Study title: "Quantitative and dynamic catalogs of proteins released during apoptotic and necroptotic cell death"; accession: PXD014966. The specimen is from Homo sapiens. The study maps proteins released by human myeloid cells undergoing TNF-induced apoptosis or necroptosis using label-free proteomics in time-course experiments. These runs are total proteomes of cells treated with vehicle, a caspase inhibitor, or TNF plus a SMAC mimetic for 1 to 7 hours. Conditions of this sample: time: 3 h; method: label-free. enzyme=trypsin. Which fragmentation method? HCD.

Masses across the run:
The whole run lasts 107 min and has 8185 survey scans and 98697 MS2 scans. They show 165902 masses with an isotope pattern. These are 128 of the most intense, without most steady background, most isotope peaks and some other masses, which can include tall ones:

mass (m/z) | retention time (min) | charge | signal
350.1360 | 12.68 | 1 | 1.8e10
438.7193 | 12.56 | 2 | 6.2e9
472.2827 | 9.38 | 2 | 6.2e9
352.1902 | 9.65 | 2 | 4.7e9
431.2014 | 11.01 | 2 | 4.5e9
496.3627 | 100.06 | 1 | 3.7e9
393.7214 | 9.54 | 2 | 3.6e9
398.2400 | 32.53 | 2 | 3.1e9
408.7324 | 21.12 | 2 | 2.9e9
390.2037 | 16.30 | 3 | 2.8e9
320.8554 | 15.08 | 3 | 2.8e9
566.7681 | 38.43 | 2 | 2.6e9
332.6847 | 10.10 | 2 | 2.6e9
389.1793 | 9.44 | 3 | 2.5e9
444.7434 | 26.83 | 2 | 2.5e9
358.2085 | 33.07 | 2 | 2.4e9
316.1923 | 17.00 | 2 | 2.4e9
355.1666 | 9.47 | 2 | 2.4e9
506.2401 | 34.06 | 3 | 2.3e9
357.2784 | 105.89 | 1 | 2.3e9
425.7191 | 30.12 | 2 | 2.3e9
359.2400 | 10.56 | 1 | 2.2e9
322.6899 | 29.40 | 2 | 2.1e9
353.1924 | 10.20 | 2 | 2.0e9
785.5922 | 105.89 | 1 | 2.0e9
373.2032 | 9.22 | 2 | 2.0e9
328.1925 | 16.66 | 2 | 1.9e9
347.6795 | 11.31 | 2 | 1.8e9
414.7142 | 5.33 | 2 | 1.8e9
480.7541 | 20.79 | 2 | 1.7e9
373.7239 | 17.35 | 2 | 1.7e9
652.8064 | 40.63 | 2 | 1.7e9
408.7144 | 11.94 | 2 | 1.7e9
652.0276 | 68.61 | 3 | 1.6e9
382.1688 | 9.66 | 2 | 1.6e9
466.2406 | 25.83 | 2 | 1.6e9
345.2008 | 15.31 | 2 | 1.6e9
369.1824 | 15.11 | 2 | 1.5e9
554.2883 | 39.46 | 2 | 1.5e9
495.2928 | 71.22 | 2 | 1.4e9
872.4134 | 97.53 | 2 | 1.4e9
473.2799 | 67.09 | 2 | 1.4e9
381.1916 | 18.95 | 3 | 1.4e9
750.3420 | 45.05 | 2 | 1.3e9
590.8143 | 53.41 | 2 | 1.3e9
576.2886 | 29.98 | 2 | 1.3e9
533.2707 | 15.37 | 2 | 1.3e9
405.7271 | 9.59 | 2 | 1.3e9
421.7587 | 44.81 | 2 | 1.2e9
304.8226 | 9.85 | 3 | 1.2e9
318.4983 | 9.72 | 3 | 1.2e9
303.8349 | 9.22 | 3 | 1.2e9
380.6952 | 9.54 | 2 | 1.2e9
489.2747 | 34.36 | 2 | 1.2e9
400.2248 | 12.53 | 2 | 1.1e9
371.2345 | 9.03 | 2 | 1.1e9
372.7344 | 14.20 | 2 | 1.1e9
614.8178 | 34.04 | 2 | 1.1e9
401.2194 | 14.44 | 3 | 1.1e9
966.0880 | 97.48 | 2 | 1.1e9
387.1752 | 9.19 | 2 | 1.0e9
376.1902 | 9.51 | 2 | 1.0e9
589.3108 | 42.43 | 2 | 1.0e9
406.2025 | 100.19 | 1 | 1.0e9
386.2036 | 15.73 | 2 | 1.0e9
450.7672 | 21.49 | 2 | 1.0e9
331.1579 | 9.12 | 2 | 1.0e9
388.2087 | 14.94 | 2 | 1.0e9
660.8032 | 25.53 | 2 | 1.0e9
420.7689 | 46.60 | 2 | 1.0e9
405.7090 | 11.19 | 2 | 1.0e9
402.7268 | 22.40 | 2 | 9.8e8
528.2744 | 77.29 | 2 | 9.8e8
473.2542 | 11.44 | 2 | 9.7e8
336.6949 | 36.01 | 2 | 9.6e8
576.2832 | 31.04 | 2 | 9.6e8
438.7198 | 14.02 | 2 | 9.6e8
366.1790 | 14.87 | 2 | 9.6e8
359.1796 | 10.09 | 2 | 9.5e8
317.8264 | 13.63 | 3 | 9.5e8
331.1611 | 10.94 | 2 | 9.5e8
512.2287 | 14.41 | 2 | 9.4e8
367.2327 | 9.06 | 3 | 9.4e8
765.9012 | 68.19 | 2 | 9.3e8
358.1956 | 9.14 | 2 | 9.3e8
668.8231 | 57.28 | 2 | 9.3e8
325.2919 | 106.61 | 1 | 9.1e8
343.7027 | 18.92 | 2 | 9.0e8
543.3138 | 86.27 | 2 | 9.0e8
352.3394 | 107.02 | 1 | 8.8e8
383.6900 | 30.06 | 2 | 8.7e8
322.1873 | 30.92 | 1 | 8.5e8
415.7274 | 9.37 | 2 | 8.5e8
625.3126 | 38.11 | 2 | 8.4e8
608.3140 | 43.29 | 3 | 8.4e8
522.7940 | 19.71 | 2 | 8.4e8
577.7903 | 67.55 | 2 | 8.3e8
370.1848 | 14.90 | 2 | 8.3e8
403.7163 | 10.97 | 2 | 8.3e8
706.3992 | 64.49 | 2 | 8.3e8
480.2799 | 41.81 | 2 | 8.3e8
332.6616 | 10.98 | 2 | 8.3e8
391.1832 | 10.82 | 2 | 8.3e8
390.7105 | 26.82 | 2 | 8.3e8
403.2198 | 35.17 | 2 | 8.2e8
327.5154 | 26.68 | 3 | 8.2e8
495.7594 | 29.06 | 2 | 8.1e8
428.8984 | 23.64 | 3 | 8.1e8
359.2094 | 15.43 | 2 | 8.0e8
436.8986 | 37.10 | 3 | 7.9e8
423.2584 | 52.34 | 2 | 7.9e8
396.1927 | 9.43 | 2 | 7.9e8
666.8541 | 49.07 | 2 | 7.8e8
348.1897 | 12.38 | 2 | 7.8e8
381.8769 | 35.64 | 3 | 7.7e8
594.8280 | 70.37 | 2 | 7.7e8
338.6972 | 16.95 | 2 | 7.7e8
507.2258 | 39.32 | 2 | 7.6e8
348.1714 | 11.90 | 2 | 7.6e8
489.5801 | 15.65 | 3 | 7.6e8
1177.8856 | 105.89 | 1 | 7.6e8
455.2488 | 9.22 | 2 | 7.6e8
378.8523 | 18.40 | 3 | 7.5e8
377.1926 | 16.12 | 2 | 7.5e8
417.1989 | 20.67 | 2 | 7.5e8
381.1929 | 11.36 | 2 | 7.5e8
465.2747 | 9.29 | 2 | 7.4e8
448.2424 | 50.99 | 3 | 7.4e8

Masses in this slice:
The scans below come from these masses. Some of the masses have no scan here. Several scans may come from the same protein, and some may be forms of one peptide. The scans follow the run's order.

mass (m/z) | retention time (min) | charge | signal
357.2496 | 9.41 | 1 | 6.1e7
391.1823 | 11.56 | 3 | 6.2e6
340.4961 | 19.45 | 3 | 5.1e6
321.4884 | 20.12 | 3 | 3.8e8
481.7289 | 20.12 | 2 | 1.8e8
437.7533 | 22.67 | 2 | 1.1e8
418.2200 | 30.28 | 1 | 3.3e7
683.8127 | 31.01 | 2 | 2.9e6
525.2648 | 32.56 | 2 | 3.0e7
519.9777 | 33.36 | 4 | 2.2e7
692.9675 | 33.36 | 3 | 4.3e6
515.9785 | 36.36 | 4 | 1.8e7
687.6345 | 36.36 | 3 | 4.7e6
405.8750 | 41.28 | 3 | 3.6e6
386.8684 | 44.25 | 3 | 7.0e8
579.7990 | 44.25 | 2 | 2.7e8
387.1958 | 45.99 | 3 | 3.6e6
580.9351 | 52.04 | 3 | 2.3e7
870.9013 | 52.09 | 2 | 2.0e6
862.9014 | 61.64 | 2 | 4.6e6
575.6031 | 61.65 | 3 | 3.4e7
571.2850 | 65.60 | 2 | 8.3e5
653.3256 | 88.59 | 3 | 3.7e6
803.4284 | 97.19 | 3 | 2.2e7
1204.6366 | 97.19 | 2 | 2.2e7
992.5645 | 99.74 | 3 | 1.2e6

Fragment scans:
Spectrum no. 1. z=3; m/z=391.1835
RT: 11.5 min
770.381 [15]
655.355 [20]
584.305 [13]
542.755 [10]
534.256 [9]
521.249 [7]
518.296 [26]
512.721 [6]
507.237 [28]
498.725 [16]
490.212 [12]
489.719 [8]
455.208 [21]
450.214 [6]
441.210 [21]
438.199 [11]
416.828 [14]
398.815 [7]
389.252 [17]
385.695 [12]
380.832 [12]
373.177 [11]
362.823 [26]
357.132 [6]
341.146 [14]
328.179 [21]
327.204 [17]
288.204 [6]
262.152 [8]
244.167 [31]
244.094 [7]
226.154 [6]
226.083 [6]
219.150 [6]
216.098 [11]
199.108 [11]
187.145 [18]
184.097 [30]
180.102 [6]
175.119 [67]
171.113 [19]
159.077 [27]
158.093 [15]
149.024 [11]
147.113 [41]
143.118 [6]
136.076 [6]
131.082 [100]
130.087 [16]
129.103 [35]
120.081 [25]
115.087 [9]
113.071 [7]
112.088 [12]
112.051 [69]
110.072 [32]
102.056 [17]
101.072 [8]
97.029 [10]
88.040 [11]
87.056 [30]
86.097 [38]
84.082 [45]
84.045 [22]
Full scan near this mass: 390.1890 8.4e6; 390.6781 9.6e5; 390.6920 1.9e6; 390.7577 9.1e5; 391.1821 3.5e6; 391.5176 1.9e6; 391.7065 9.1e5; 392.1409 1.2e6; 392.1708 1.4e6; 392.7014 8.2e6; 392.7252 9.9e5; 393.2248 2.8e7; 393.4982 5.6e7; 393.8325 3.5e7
Matches:
* SANEDHETIR [99%]
Protein: eIF5-mimic protein 1 (BZW2, Q9Y6E2)
Assigned peaks: 84.045 = immonium E-H2O; 86.097 = immonium L/I; 87.056 = immonium N; 88.040 = immonium D; 102.056 = immonium E; 110.072 = immonium H; 112.088 = immonium R-NH3; 131.082 = a2; 158.093 = y1-NH3; 159.077 = b2; 175.119 = y1; 216.098 = internal NE-CO; 226.083 = internal NE-H2O; 244.094 = internal NE; 288.204 = y2; 328.179 = y5++; 385.695 = y6++; 389.252 = y3; 441.210 = y7-H2O++; 450.214 = y7++; 490.212 = b9-H2O++; 498.725 = y8-NH3++; 507.237 = y8++; 518.296 = y4; 542.755 = y9++; 655.355 = y5; 770.381 = y6

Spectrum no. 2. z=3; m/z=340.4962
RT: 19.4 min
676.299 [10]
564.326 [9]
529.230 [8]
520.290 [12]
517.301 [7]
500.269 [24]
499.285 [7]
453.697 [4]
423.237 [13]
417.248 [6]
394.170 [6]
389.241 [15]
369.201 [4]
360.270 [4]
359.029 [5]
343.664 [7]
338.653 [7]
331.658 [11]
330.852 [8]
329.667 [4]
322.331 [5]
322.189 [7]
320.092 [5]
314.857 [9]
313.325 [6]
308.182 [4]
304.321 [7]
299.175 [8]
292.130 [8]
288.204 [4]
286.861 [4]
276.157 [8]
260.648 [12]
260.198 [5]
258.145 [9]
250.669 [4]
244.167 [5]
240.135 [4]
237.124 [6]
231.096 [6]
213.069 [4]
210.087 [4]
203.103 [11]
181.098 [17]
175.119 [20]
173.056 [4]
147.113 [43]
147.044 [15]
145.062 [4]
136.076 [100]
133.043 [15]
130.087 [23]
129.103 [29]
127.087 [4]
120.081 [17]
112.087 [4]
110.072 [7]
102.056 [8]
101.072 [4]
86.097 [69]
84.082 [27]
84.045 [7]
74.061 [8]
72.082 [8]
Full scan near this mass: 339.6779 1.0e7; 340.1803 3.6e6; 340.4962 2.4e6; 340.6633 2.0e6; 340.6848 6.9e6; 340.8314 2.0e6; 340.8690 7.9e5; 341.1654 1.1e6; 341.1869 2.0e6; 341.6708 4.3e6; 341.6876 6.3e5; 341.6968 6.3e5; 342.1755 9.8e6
Matches:
* ITEFC[+57.0215]H[+57.0215]R [75%]
* DGVC[+57.0215]AQIEK [5%]
The evidence is split between these peptides.
Protein: Protein disulfide-isomerase (P4HB, P07237), if the peptide is right
Assigned peaks for the leading candidate: 74.061 = immonium T; 84.045 = immonium E-H2O; 86.097 = immonium L/I; 102.056 = immonium E; 110.072 = immonium H; 112.087 = immonium R-NH3; 120.081 = immonium F; 133.043 = immonium C(cam); 175.119 = y1; 338.653 = y4++; 369.201 = y2; 394.170 = y5-H2O++; 453.697 = y6++; 529.230 = y3; 676.299 = y4

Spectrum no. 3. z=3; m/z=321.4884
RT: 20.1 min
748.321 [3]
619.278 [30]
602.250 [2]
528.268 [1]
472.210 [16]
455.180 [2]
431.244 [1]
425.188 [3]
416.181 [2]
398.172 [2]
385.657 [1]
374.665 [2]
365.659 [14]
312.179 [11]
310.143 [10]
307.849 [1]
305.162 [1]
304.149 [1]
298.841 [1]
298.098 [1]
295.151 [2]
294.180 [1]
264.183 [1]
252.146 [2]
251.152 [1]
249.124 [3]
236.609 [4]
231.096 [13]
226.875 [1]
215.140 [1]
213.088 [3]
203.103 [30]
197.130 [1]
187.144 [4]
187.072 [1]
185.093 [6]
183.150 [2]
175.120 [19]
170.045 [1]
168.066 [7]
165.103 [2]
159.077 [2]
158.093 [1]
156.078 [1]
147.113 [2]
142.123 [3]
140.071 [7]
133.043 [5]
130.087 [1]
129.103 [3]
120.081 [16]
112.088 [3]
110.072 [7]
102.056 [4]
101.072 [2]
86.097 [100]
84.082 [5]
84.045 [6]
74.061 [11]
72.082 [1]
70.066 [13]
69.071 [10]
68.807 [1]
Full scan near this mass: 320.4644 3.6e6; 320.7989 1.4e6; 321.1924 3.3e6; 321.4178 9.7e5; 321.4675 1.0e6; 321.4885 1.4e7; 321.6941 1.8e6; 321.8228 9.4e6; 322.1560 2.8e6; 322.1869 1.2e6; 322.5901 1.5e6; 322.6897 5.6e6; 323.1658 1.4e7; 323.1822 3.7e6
Matches:
* ITEFC[+57.0215]HR [99%]
Protein: Protein disulfide-isomerase (P4HB, P07237)
Assigned peaks: 74.061 = immonium T; 84.045 = immonium E-H2O; 86.097 = immonium L/I; 102.056 = immonium E; 110.072 = immonium H; 112.088 = immonium R-NH3; 120.081 = immonium F; 133.043 = immonium C(cam); 158.093 = y1-NH3; 175.120 = y1; 187.144 = a2; 197.130 = b2-H2O; 215.140 = b2; 236.609 = y3++; 295.151 = y2-NH3; 298.098 = internal C[+57.0215]H; 310.143 = y4++; 312.179 = y2; 365.659 = y5-H2O++; 374.665 = y5++; 416.181 = y6-H2O++; 425.188 = y6++; 455.180 = y3-NH3; 472.210 = y3; 602.250 = y4-NH3; 619.278 = y4; 748.321 = y5

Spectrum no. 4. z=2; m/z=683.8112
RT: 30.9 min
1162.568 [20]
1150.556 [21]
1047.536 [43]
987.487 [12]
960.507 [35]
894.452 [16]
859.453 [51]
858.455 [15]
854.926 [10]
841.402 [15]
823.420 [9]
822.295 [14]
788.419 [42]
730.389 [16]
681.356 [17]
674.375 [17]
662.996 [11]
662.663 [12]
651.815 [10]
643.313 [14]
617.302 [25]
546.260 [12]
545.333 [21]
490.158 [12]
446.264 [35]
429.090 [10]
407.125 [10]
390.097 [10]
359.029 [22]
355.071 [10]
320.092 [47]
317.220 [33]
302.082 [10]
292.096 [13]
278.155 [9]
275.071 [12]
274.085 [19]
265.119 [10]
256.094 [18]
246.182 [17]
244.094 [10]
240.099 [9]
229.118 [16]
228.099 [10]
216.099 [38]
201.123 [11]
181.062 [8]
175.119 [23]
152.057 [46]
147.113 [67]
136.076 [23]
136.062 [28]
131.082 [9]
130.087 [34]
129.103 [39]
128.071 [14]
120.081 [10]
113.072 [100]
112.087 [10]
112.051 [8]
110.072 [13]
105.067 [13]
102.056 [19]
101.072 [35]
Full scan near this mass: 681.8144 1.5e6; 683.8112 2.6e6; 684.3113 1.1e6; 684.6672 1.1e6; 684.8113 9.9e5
Matches:
* [+57.0215]-M[+15.9949]DSTANEVEAVK [90%]
Protein: Protein disulfide-isomerase (P4HB, P07237)
Assigned peaks: 102.056 = immonium E; 129.103 = y1-H2O; 130.087 = y1-NH3; 147.113 = y1; 246.182 = y2; 256.094 = b2-CH4SO; 292.096 = a2; 302.082 = b2-H2O; 317.220 = y3; 320.092 = b2; 407.125 = b3; 446.264 = y4; 490.158 = b4-H2O; 545.333 = y5; 651.815 = parent-CH4SO++; 674.375 = y6; 788.419 = y7; 822.295 = b7; 859.453 = y8; 960.507 = y9; 1047.536 = y10; 1162.568 = y11

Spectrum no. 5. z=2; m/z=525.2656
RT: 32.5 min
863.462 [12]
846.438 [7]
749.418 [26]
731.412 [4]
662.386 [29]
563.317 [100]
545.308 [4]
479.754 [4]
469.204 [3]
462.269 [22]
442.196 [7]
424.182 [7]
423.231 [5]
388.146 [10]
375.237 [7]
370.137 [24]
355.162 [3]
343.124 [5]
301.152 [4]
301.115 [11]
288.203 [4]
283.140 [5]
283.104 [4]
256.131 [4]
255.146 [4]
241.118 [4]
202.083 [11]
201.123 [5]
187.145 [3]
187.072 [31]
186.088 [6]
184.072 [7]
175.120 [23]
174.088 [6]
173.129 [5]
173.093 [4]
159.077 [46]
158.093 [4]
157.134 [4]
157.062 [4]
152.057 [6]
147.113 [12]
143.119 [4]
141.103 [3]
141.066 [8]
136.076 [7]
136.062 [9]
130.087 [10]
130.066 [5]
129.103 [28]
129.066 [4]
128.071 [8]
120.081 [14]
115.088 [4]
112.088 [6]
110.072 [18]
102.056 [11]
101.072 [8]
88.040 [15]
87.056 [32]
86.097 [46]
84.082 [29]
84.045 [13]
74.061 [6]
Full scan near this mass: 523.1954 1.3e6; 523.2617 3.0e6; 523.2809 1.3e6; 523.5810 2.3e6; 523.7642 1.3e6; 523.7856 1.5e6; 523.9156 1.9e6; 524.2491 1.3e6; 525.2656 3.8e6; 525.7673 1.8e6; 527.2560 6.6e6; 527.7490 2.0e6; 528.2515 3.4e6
Matches:
* DANSVTSSLR [99%]
Protein: eIF5-mimic protein 1 (BZW2, Q9Y6E2)
Assigned peaks: 74.061 = immonium T; 86.097 = immonium L/I; 87.056 = immonium N; 88.040 = a1; 112.088 = immonium R-NH3; 158.093 = y1-NH3; 159.077 = a2; 173.129 = internal VT-CO; 174.088 = internal NS-CO; 175.120 = y1; 184.072 = internal NS-H2O; 186.088 = internal AN; 187.072 = b2; 201.123 = internal VT; 202.083 = internal NS; 283.104 = b3-H2O; 283.140 = internal NSV-H2O; 288.203 = y2; 301.115 = b3; 301.152 = internal NSV; 370.137 = b4-H2O; 375.237 = y3; 388.146 = b4; 423.231 = y8-H2O++; 462.269 = y4; 469.204 = b5-H2O; 545.308 = y5-H2O; 563.317 = y5; 662.386 = y6; 731.412 = y7-H2O; 749.418 = y7; 846.438 = y8-NH3; 863.462 = y8

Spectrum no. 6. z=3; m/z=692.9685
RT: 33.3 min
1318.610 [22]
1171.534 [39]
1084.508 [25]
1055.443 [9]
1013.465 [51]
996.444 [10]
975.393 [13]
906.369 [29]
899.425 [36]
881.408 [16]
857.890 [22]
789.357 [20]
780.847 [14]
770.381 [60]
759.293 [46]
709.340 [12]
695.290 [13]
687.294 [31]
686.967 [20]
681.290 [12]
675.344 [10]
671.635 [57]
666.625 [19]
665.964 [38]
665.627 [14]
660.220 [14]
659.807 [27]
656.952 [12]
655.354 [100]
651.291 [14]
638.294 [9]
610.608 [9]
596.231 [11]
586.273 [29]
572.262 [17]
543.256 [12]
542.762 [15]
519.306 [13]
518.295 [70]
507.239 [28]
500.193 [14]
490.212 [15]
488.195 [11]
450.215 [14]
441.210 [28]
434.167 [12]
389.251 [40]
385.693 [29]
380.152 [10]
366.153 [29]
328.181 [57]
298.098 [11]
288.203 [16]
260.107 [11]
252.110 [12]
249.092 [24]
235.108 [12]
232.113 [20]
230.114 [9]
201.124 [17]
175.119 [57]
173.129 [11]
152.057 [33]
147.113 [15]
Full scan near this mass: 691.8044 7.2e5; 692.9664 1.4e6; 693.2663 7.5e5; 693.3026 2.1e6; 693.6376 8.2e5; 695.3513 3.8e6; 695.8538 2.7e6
Relative to scan 1, the neutral mass is about 905.35 Da heavier. Shared peaks include scan 1's y4, y5, y5++, y6, y6++, y7++, y8++ and y9++.
Matches:
* M[+15.9949]TNHC[+57.0215]VFSANEDHETIR [99%]
Protein: eIF5-mimic protein 1 (BZW2, Q9Y6E2)
Assigned peaks: 175.119 = y1; 232.113 = internal C[+57.0215]V-CO; 235.108 = internal FS; 249.092 = b2; 252.110 = internal NH; 260.107 = internal C[+57.0215]V; 288.203 = y2; 298.098 = internal HC[+57.0215]; 328.181 = y5++; 380.152 = b6++; 385.693 = y6++; 389.251 = y3; 441.210 = y7-H2O++; 450.215 = y7++; 488.195 = b8-H2O++; 500.193 = b4; 507.239 = y8++; 518.295 = y4; 542.762 = y9++; 572.262 = y14+++; 586.273 = y10++; 596.231 = b5-CH4SO; 651.291 = y11-NH3++; 655.354 = y5; 659.807 = y11++; 660.220 = b5; 671.635 = parent-CH4SO+++; 686.967 = parent-H2O+++; 687.294 = parent-NH3+++; 695.290 = b6-CH4SO; 709.340 = y12++; 759.293 = b6; 770.381 = y6; 780.847 = y13-NH3++; 789.357 = y13++; 857.890 = y14++; 881.408 = y7-H2O; 899.425 = y7; 906.369 = b7; 975.393 = b8-H2O; 996.444 = y8-NH3; 1013.465 = y8; 1084.508 = y9; 1171.534 = y10; 1318.610 = y11

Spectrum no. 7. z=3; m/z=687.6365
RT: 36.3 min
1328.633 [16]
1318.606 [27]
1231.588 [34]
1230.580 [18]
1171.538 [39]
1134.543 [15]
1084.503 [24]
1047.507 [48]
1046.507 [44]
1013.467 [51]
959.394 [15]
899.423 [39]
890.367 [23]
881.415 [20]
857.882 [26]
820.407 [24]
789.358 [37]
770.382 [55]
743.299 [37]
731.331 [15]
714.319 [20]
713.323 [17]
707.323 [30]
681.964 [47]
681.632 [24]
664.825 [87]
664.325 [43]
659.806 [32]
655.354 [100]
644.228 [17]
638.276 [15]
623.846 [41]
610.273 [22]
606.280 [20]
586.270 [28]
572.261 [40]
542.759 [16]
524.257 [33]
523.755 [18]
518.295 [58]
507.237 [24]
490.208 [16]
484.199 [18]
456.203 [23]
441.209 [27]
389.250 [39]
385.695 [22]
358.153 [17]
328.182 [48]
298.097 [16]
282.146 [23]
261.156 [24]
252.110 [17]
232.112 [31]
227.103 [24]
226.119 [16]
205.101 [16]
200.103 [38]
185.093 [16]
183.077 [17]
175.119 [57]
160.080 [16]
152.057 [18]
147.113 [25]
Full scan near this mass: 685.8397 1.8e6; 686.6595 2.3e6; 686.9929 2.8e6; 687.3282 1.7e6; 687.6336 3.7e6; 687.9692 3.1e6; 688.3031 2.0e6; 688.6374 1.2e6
Against scan 6, the neutral mass is about 16.00 Da lighter. Shared peaks include scan 6's y9++, y10, y10++, y11, y11++, y13++, y14++ and y14+++. Shifted by that mass: that scan's b4 to 484.199, b5 to 644.228, b6 to 743.299, b7 to 890.367.
Matches:
* MTNHC[+57.0215]VFSANEDHETIR [99%]
Protein: eIF5-mimic protein 1 (BZW2, Q9Y6E2)
Assigned peaks: 175.119 = y1; 205.101 = a2; 252.110 = internal NH; 298.097 = internal HC[+57.0215]; 328.182 = y5++; 385.695 = y6++; 389.250 = y3; 441.209 = y7-H2O++; 456.203 = a4; 484.199 = b4; 507.237 = y8++; 518.295 = y4; 542.759 = y9++; 572.261 = y14+++; 586.270 = y10++; 610.273 = y15+++; 644.228 = b5; 655.354 = y5; 659.806 = y11++; 681.632 = parent-H2O+++; 681.964 = parent-NH3+++; 743.299 = b6; 770.382 = y6; 789.358 = y13++; 857.882 = y14++; 881.415 = y7-H2O; 890.367 = b7; 899.423 = y7; 959.394 = b8-H2O; 1013.467 = y8; 1084.503 = y9; 1171.538 = y10; 1318.606 = y11

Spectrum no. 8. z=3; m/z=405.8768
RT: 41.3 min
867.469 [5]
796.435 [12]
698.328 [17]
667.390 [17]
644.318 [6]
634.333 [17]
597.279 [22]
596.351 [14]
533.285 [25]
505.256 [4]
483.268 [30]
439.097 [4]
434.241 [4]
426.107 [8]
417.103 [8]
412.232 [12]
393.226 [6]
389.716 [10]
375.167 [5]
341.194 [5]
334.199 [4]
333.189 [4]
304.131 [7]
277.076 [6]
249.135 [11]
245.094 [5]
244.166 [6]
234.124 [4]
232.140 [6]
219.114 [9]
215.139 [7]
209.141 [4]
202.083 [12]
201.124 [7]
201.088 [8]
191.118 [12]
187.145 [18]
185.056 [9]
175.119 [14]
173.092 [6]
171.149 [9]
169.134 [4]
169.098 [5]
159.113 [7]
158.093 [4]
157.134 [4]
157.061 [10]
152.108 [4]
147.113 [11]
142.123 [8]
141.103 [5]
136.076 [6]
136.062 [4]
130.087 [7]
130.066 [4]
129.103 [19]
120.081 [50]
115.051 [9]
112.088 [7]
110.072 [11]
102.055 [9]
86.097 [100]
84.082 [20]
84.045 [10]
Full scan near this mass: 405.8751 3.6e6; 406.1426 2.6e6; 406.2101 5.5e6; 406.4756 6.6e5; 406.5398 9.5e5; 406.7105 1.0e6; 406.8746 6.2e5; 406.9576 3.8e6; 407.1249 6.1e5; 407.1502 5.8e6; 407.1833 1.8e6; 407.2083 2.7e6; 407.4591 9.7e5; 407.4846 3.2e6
Matches:
* SNFAEALAAH[+57.0215]K [90%]
Protein: Protein disulfide-isomerase (P4HB, P07237)
Assigned peaks: 84.045 = immonium E-H2O; 84.082 = immonium K-NH3; 86.097 = immonium L/I; 102.055 = immonium E; 110.072 = immonium H; 120.081 = immonium F; 129.103 = y1-H2O; 130.087 = y1-NH3; 147.113 = y1; 173.092 = internal AE-CO; 185.056 = b2-NH3; 191.118 = internal FA-CO; 201.088 = internal AE; 202.083 = b2; 219.114 = internal FA; 334.199 = y6++; 341.194 = y2; 389.716 = y7-H2O++; 412.232 = y3; 434.241 = y8++; 483.268 = y4; 596.351 = y5; 667.390 = y6; 796.435 = y7; 867.469 = y8

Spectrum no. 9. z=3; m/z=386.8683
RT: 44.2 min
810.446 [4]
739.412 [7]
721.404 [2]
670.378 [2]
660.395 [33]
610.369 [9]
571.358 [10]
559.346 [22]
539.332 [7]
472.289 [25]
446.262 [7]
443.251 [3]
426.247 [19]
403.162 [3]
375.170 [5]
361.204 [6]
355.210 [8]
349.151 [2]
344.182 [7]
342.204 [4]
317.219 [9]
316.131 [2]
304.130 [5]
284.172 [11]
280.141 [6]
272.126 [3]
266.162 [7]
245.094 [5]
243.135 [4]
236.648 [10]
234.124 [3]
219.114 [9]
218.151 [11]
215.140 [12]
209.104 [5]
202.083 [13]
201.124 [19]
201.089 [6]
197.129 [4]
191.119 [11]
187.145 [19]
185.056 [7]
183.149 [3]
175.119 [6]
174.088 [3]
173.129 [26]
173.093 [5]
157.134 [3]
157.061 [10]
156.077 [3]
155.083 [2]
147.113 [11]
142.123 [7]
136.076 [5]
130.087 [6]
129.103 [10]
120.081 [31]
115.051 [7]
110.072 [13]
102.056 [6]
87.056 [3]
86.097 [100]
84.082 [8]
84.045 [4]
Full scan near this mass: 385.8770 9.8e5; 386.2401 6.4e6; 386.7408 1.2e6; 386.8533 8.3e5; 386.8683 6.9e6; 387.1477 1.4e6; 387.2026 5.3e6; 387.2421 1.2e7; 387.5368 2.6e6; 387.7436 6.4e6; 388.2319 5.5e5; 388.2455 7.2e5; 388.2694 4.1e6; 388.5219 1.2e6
Compared with scan 8, the neutral mass is about 57.03 Da lighter. The peaks in common include that scan's b2 and y1. Moved by the same mass: scan 8's y2 to 284.172, y3 to 355.210, y4 to 426.247, y5 to 539.332, y6 to 610.369.
Matches:
* SNFAEALAAHK [99%]
Protein: Protein disulfide-isomerase (P4HB, P07237)
Assigned peaks: 84.045 = immonium E-H2O; 84.082 = immonium K-NH3; 86.097 = immonium L/I; 87.056 = immonium N; 102.056 = immonium E; 110.072 = immonium H; 120.081 = immonium F; 129.103 = y1-H2O; 130.087 = y1-NH3; 147.113 = y1; 173.093 = internal AE-CO; 174.088 = a2; 185.056 = b2-NH3; 191.119 = internal FA-CO; 201.089 = internal AE; 202.083 = b2; 209.104 = internal AH; 219.114 = internal FA; 266.162 = y2-H2O; 272.126 = internal AEA; 280.141 = internal AAH; 284.172 = y2; 349.151 = b3; 355.210 = y3; 361.204 = y7-H2O++; 403.162 = b4-NH3; 426.247 = y4; 539.332 = y5; 610.369 = y6; 721.404 = y7-H2O; 739.412 = y7; 810.446 = y8

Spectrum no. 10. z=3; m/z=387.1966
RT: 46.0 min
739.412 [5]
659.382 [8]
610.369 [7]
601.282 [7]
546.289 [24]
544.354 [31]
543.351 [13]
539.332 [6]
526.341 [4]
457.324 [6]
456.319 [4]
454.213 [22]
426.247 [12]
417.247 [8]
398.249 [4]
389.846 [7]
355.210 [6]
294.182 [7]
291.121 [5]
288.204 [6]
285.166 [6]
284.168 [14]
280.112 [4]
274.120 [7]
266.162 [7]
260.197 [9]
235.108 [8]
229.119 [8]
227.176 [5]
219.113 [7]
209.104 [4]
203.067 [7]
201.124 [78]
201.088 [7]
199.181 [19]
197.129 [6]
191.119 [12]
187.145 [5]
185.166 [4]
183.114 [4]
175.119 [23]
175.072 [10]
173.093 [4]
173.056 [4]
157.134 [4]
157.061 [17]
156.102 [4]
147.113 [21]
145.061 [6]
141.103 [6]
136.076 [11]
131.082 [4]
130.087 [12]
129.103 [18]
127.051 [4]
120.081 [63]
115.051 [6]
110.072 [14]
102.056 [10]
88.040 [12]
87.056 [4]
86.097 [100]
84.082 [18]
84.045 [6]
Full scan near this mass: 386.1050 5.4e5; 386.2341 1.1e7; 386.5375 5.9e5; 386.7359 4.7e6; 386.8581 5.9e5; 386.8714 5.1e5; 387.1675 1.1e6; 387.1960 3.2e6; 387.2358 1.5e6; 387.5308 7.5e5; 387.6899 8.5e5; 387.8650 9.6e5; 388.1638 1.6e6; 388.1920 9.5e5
Against scan 9, this peptide measures about 0.98 Da heavier. Recurring here: scan 9's y1, y3, y4, y5, y6 and y7. Moved by the same mass: scan 9's b2 to 203.067.
Matches:
* SN[+0.9840]FAEALAAHK [98%]
Protein: Protein disulfide-isomerase (P4HB, P07237)
Assigned peaks: 84.045 = immonium E-H2O; 84.082 = immonium K-NH3; 86.097 = immonium L/I; 102.056 = immonium E; 110.072 = immonium H; 120.081 = immonium F; 129.103 = y1-H2O; 130.087 = y1-NH3; 147.113 = y1; 175.072 = a2; 203.067 = b2; 266.162 = y2-H2O; 355.210 = y3; 426.247 = y4; 539.332 = y5; 610.369 = y6; 739.412 = y7

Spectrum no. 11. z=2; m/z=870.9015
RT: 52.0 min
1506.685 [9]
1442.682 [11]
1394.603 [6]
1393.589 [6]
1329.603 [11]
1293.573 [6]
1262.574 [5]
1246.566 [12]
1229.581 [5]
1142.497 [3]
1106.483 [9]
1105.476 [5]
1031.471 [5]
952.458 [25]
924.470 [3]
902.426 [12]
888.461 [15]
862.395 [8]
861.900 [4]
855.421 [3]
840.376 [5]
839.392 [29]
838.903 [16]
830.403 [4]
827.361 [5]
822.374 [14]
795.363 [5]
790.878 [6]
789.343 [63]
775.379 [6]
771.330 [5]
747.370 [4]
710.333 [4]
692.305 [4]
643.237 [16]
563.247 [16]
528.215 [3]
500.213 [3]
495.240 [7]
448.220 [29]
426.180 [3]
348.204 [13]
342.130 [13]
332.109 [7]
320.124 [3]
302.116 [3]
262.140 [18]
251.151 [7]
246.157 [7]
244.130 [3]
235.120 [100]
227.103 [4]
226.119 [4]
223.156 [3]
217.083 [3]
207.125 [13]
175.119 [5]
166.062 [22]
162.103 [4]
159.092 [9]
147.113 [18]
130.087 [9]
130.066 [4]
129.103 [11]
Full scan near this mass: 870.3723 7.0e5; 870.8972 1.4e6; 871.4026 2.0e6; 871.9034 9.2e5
Matches:
* PHLM[+15.9949]SQELPEDWDK [99%]
Protein: Protein disulfide-isomerase (P4HB, P07237)
Assigned peaks: 129.103 = y1-H2O; 130.087 = y1-NH3; 147.113 = y1; 159.092 = immonium W; 207.125 = a2; 223.156 = internal HL-CO; 227.103 = internal PE; 235.120 = b2; 244.130 = y2-H2O; 251.151 = internal HL; 262.140 = y2; 302.116 = internal DW; 342.130 = internal PED; 348.204 = b3; 448.220 = y3; 495.240 = b4; 563.247 = y4; 643.237 = internal PEDWD; 710.333 = b6; 771.330 = y6-H2O; 775.379 = b7-CH4SO; 789.343 = y6; 822.374 = y13++; 838.903 = parent-CH4SO++; 861.900 = parent-H2O++; 862.395 = parent-NH3++; 888.461 = b8-CH4SO; 902.426 = y7; 952.458 = b8; 1031.471 = y8; 1142.497 = y9-NH3; 1229.581 = b11-CH4SO; 1246.566 = y10; 1293.573 = b11; 1329.603 = y11-CH4SO; 1393.589 = y11; 1394.603 = y11 isotope; 1442.682 = y12-CH4SO; 1506.685 = y12

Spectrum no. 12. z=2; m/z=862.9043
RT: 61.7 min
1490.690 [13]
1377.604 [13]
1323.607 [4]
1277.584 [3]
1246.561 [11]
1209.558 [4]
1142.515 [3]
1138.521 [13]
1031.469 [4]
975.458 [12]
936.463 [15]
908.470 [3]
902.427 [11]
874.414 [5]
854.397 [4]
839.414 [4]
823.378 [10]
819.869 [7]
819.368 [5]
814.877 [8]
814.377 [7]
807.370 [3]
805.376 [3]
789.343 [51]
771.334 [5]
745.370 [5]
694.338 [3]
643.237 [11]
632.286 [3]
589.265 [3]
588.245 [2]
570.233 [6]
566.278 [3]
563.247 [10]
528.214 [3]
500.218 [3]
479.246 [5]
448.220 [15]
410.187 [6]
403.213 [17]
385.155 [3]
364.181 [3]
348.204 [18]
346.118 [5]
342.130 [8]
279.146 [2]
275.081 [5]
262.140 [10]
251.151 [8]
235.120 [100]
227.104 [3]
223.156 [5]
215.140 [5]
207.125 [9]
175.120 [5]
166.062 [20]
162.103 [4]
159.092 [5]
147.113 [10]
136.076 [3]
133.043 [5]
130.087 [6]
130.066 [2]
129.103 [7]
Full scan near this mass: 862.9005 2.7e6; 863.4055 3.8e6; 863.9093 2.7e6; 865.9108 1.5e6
Relative to scan 11, the neutral mass is about 15.99 Da lighter. Recurring here: that scan's y1, y2, y3, y4, y6, y7, y8 and y10. Shifted by that mass: that scan's b4 to 479.246, b6 to 694.338, b8 to 936.463, b11 to 1277.584, y11 to 1377.604.
Matches:
* PHLMSQELPEDWDK [99%]
Protein: Protein disulfide-isomerase (P4HB, P07237)
Assigned peaks: 129.103 = y1-H2O; 130.087 = y1-NH3; 147.113 = y1; 159.092 = immonium W; 207.125 = a2; 223.156 = internal HL-CO; 227.104 = internal PE; 235.120 = b2; 251.151 = internal HL; 262.140 = y2; 342.130 = internal PED; 348.204 = b3; 448.220 = y3; 479.246 = b4; 528.214 = internal PEDW; 563.247 = y4; 566.278 = b5; 643.237 = internal PEDWD; 694.338 = b6; 771.334 = y6-H2O; 789.343 = y6; 805.376 = b7-H2O; 814.377 = y13++; 814.877 = y13++ isotope; 823.378 = b7; 854.397 = parent-NH3++; 902.427 = y7; 908.470 = a8; 936.463 = b8; 1031.469 = y8; 1246.561 = y10; 1277.584 = b11; 1377.604 = y11; 1490.690 = y12

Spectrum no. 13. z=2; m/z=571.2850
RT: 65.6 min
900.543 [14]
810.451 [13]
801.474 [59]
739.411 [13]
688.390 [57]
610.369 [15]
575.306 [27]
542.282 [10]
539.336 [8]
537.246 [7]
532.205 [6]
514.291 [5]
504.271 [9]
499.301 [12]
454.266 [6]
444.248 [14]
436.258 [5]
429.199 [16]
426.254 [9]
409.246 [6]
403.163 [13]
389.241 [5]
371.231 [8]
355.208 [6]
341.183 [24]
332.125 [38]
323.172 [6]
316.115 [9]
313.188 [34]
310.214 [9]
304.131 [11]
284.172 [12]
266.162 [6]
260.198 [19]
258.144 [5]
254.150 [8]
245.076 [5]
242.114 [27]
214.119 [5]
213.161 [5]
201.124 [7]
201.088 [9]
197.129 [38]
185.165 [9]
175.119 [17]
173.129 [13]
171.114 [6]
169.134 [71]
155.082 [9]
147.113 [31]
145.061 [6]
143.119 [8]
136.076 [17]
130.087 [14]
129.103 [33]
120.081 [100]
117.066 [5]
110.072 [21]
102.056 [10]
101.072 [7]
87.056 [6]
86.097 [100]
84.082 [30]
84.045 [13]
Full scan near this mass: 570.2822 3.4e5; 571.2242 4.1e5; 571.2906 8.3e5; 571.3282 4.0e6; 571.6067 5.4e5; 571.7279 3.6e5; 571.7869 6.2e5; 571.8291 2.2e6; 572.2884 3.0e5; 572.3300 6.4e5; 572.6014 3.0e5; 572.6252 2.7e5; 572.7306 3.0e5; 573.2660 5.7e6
Relative to scan 9, this peptide measures about 17.03 Da lighter. Recurring here: that scan's y1, y2, y3, y5, y6, y7 and y8. Shifted by that mass: that scan's b3 to 332.125.
Matches:
* SN[-17.0265]FAEALAAHK [70%]
Protein: Protein disulfide-isomerase (P4HB, P07237), if the peptide is right
Assigned peaks: 84.045 = immonium E-H2O; 84.082 = immonium K-NH3; 86.097 = immonium L/I; 102.056 = immonium E; 110.072 = immonium H; 120.081 = immonium F; 129.103 = y1-H2O; 130.087 = y1-NH3; 147.113 = y1; 266.162 = y2-H2O; 284.172 = y2; 304.131 = a3; 332.125 = b3; 355.208 = y3; 403.163 = b4; 532.205 = b5; 539.336 = y5; 610.369 = y6; 739.411 = y7; 810.451 = y8

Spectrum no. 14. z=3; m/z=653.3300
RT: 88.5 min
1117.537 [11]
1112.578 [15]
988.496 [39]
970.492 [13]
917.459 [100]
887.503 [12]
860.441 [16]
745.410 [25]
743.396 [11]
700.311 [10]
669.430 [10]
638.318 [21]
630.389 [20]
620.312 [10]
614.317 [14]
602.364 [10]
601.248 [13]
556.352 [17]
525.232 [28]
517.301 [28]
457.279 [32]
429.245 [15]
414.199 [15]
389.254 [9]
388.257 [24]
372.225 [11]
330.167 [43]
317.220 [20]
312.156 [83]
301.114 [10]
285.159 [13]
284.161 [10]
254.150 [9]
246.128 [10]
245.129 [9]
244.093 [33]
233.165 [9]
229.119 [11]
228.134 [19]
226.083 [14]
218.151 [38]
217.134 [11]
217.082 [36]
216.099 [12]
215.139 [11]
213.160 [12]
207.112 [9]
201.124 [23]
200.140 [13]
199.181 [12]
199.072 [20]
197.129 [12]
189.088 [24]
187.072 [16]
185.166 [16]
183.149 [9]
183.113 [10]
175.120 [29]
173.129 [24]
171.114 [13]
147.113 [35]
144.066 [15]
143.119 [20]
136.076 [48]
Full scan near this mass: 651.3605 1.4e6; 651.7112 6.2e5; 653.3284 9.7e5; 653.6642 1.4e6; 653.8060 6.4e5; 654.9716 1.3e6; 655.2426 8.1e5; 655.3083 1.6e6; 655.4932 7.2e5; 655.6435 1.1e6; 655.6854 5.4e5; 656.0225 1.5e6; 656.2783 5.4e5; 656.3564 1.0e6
Matches:
* DTLVQGLNEAGDDLEAVAK [99%]
Protein: eIF5-mimic protein 1 (BZW2, Q9Y6E2)
Assigned peaks: 143.119 = internal GL-CO; 147.113 = y1; 171.114 = internal GL; 185.166 = internal LV-CO; 189.088 = a2; 197.129 = internal TL-H2O; 199.072 = b2-H2O; 200.140 = y2-H2O; 201.124 = y2-NH3; 213.160 = internal LV; 215.139 = internal TL; 216.099 = internal NE-CO; 217.082 = b2; 218.151 = y2; 226.083 = internal NE-H2O; 228.134 = internal VQ; 229.119 = internal DL; 244.093 = internal NE; 285.159 = internal VQG; 312.156 = b3-H2O; 317.220 = y3; 330.167 = b3; 388.257 = y4; 414.199 = internal GLNE; 517.301 = y5; 614.317 = b6; 630.389 = y6; 745.410 = y7; 860.441 = y8; 917.459 = y9; 970.492 = b9; 988.496 = y10; 1117.537 = y11

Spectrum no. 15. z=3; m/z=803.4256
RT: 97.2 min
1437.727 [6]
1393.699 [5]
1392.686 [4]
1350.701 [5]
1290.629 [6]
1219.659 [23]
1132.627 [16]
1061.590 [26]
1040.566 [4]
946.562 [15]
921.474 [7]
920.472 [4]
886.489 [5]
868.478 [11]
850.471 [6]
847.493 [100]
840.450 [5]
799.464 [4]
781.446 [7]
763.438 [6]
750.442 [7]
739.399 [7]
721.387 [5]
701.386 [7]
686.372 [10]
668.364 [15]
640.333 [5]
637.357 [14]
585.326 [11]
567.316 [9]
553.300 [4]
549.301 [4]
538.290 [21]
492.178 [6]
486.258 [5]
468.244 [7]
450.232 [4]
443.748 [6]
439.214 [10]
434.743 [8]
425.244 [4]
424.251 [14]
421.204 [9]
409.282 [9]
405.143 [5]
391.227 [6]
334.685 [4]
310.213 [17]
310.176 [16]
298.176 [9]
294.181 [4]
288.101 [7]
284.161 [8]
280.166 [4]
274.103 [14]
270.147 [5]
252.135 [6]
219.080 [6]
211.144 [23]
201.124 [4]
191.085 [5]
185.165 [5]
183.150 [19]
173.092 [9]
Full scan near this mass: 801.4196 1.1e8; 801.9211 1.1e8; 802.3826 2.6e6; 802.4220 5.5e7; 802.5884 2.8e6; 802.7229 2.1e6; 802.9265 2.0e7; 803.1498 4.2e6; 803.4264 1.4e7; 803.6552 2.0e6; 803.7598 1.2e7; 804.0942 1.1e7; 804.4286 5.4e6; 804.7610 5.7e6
Matches:
* ATPLSSTVTLSMSADVPLVVEYK [99%]
Protein: Proliferating cell nuclear antigen (PCNA, P12004)
Assigned peaks: 173.092 = b2; 183.150 = internal PL-CO; 191.085 = internal SM-CO; 201.124 = internal LS; 211.144 = internal PL; 219.080 = internal SM; 252.135 = b3-H2O; 270.147 = b3; 274.103 = internal SAD; 280.166 = internal PLS-H2O; 298.176 = internal PLS; 310.176 = y2; 310.213 = internal VPL; 405.143 = internal MSAD; 409.282 = internal VPLV; 424.251 = y7++; 486.258 = internal PLSST; 538.290 = y4; 585.326 = internal PLSSTV; 637.357 = y5; 640.333 = b7-H2O; 701.386 = internal PLVVEY; 739.399 = b8-H2O; 750.442 = y6; 840.450 = b9-H2O; 847.493 = y7; 946.562 = y8; 1040.566 = b11-H2O; 1061.590 = y9; 1132.627 = y10; 1219.659 = y11; 1350.701 = y12; 1437.727 = y13

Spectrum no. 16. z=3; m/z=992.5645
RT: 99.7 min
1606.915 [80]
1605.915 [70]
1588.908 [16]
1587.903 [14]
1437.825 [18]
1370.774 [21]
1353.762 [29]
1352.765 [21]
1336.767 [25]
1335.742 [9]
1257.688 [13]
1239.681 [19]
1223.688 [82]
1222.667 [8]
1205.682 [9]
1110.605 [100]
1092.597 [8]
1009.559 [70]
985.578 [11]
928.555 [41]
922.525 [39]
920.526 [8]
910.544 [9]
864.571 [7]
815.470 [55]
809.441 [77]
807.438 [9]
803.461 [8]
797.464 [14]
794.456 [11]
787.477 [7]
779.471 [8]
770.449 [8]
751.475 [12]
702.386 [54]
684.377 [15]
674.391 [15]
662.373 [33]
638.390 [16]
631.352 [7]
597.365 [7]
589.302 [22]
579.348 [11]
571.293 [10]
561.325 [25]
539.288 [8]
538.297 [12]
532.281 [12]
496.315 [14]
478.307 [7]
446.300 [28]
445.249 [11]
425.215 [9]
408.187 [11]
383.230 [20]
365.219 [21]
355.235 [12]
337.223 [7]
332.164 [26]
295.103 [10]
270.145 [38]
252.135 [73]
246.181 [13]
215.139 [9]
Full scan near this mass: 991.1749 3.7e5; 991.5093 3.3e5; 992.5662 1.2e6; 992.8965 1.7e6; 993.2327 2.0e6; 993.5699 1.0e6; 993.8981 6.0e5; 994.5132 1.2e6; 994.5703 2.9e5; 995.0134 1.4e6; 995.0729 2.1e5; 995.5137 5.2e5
Matches:
* LAM[+15.9949]LSGILLGNGTLPATILTSLFTDSLVK [99%]
Protein: eIF5-mimic protein 1 (BZW2, Q9Y6E2)
Assigned peaks: 215.139 = y4-NH3++; 246.181 = y2; 252.135 = internal PAT-H2O; 270.145 = internal PAT; 332.164 = b3; 383.230 = internal TLPA; 445.249 = b4; 446.300 = y4; 496.315 = internal PATIL; 532.281 = b5; 561.325 = y5; 571.293 = b6-H2O; 589.302 = b6; 597.365 = internal PATILT; 638.390 = b7-CH4SO; 662.373 = y6; 674.391 = a7; 684.377 = b7-H2O; 702.386 = b7; 751.475 = b8-CH4SO; 787.477 = a8; 794.456 = y15-H2O++; 797.464 = b8-H2O; 803.461 = y15++; 809.441 = y7; 815.470 = b8; 910.544 = b9-H2O; 922.525 = y8; 928.555 = b9; 985.578 = b10; 1009.559 = y9; 1092.597 = y10-H2O; 1110.605 = y10; 1205.682 = y11-H2O; 1223.688 = y11; 1239.681 = b13-H2O; 1257.688 = b13; 1336.767 = y12; 1352.765 = b14-H2O; 1353.762 = b14-H2O isotope; 1370.774 = b14; 1437.825 = y13; 1587.903 = y15-H2O; 1588.908 = y15-H2O isotope; 1605.915 = y15; 1606.915 = y15 isotope

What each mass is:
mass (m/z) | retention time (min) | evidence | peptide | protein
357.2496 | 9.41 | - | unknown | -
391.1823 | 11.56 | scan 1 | SANEDHETIR | BZW2
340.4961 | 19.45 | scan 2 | ITEFC[+57.0215]H[+57.0215]R (uncertain) | P4HB, if the peptide is right
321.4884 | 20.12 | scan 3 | ITEFC[+57.0215]HR | P4HB
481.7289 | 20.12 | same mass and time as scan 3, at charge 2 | ITEFC[+57.0215]HR | P4HB
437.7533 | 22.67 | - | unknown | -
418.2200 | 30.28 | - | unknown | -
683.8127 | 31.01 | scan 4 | [+57.0215]-M[+15.9949]DSTANEVEAVK | P4HB
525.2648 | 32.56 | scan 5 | DANSVTSSLR | BZW2
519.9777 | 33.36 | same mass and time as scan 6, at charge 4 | M[+15.9949]TNHC[+57.0215]VFSANEDHETIR | BZW2
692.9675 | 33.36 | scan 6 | M[+15.9949]TNHC[+57.0215]VFSANEDHETIR | BZW2
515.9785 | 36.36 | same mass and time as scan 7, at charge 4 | MTNHC[+57.0215]VFSANEDHETIR | BZW2
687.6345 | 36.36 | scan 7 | MTNHC[+57.0215]VFSANEDHETIR | BZW2
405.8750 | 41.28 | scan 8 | SNFAEALAAH[+57.0215]K | P4HB
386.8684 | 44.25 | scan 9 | SNFAEALAAHK | P4HB
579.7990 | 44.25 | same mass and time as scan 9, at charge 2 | SNFAEALAAHK | P4HB
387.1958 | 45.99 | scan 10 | SN[+0.9840]FAEALAAHK | P4HB
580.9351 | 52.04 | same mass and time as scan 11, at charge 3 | PHLM[+15.9949]SQELPEDWDK | P4HB
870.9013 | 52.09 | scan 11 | PHLM[+15.9949]SQELPEDWDK | P4HB
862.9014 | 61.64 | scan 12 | PHLMSQELPEDWDK | P4HB
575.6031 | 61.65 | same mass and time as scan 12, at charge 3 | PHLMSQELPEDWDK | P4HB
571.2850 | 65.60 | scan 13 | SN[-17.0265]FAEALAAHK (uncertain) | P4HB, if the peptide is right
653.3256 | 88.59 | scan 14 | DTLVQGLNEAGDDLEAVAK | BZW2
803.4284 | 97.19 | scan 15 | ATPLSSTVTLSMSADVPLVVEYK | PCNA
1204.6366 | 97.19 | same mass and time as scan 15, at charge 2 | ATPLSSTVTLSMSADVPLVVEYK | PCNA
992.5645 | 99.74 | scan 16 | LAM[+15.9949]LSGILLGNGTLPATILTSLFTDSLVK | BZW2

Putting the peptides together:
- Scans 1, 5, 6, 7, 14 and 16: 5 peptides of eIF5-mimic protein 1 (BZW2, Q9Y6E2). These scans cover residues 32-50, 93-109, 151-179 and 199-208 of its 419 residues.
- Scans 3, 4, 8, 9, 10, 11 and 12: 4 peptides of Protein disulfide-isomerase (P4HB, P07237). These scans cover residues 32-42, 339-345, 353-366 and 425-436 of its 508 residues. Scans 2 and 13 may belong here too.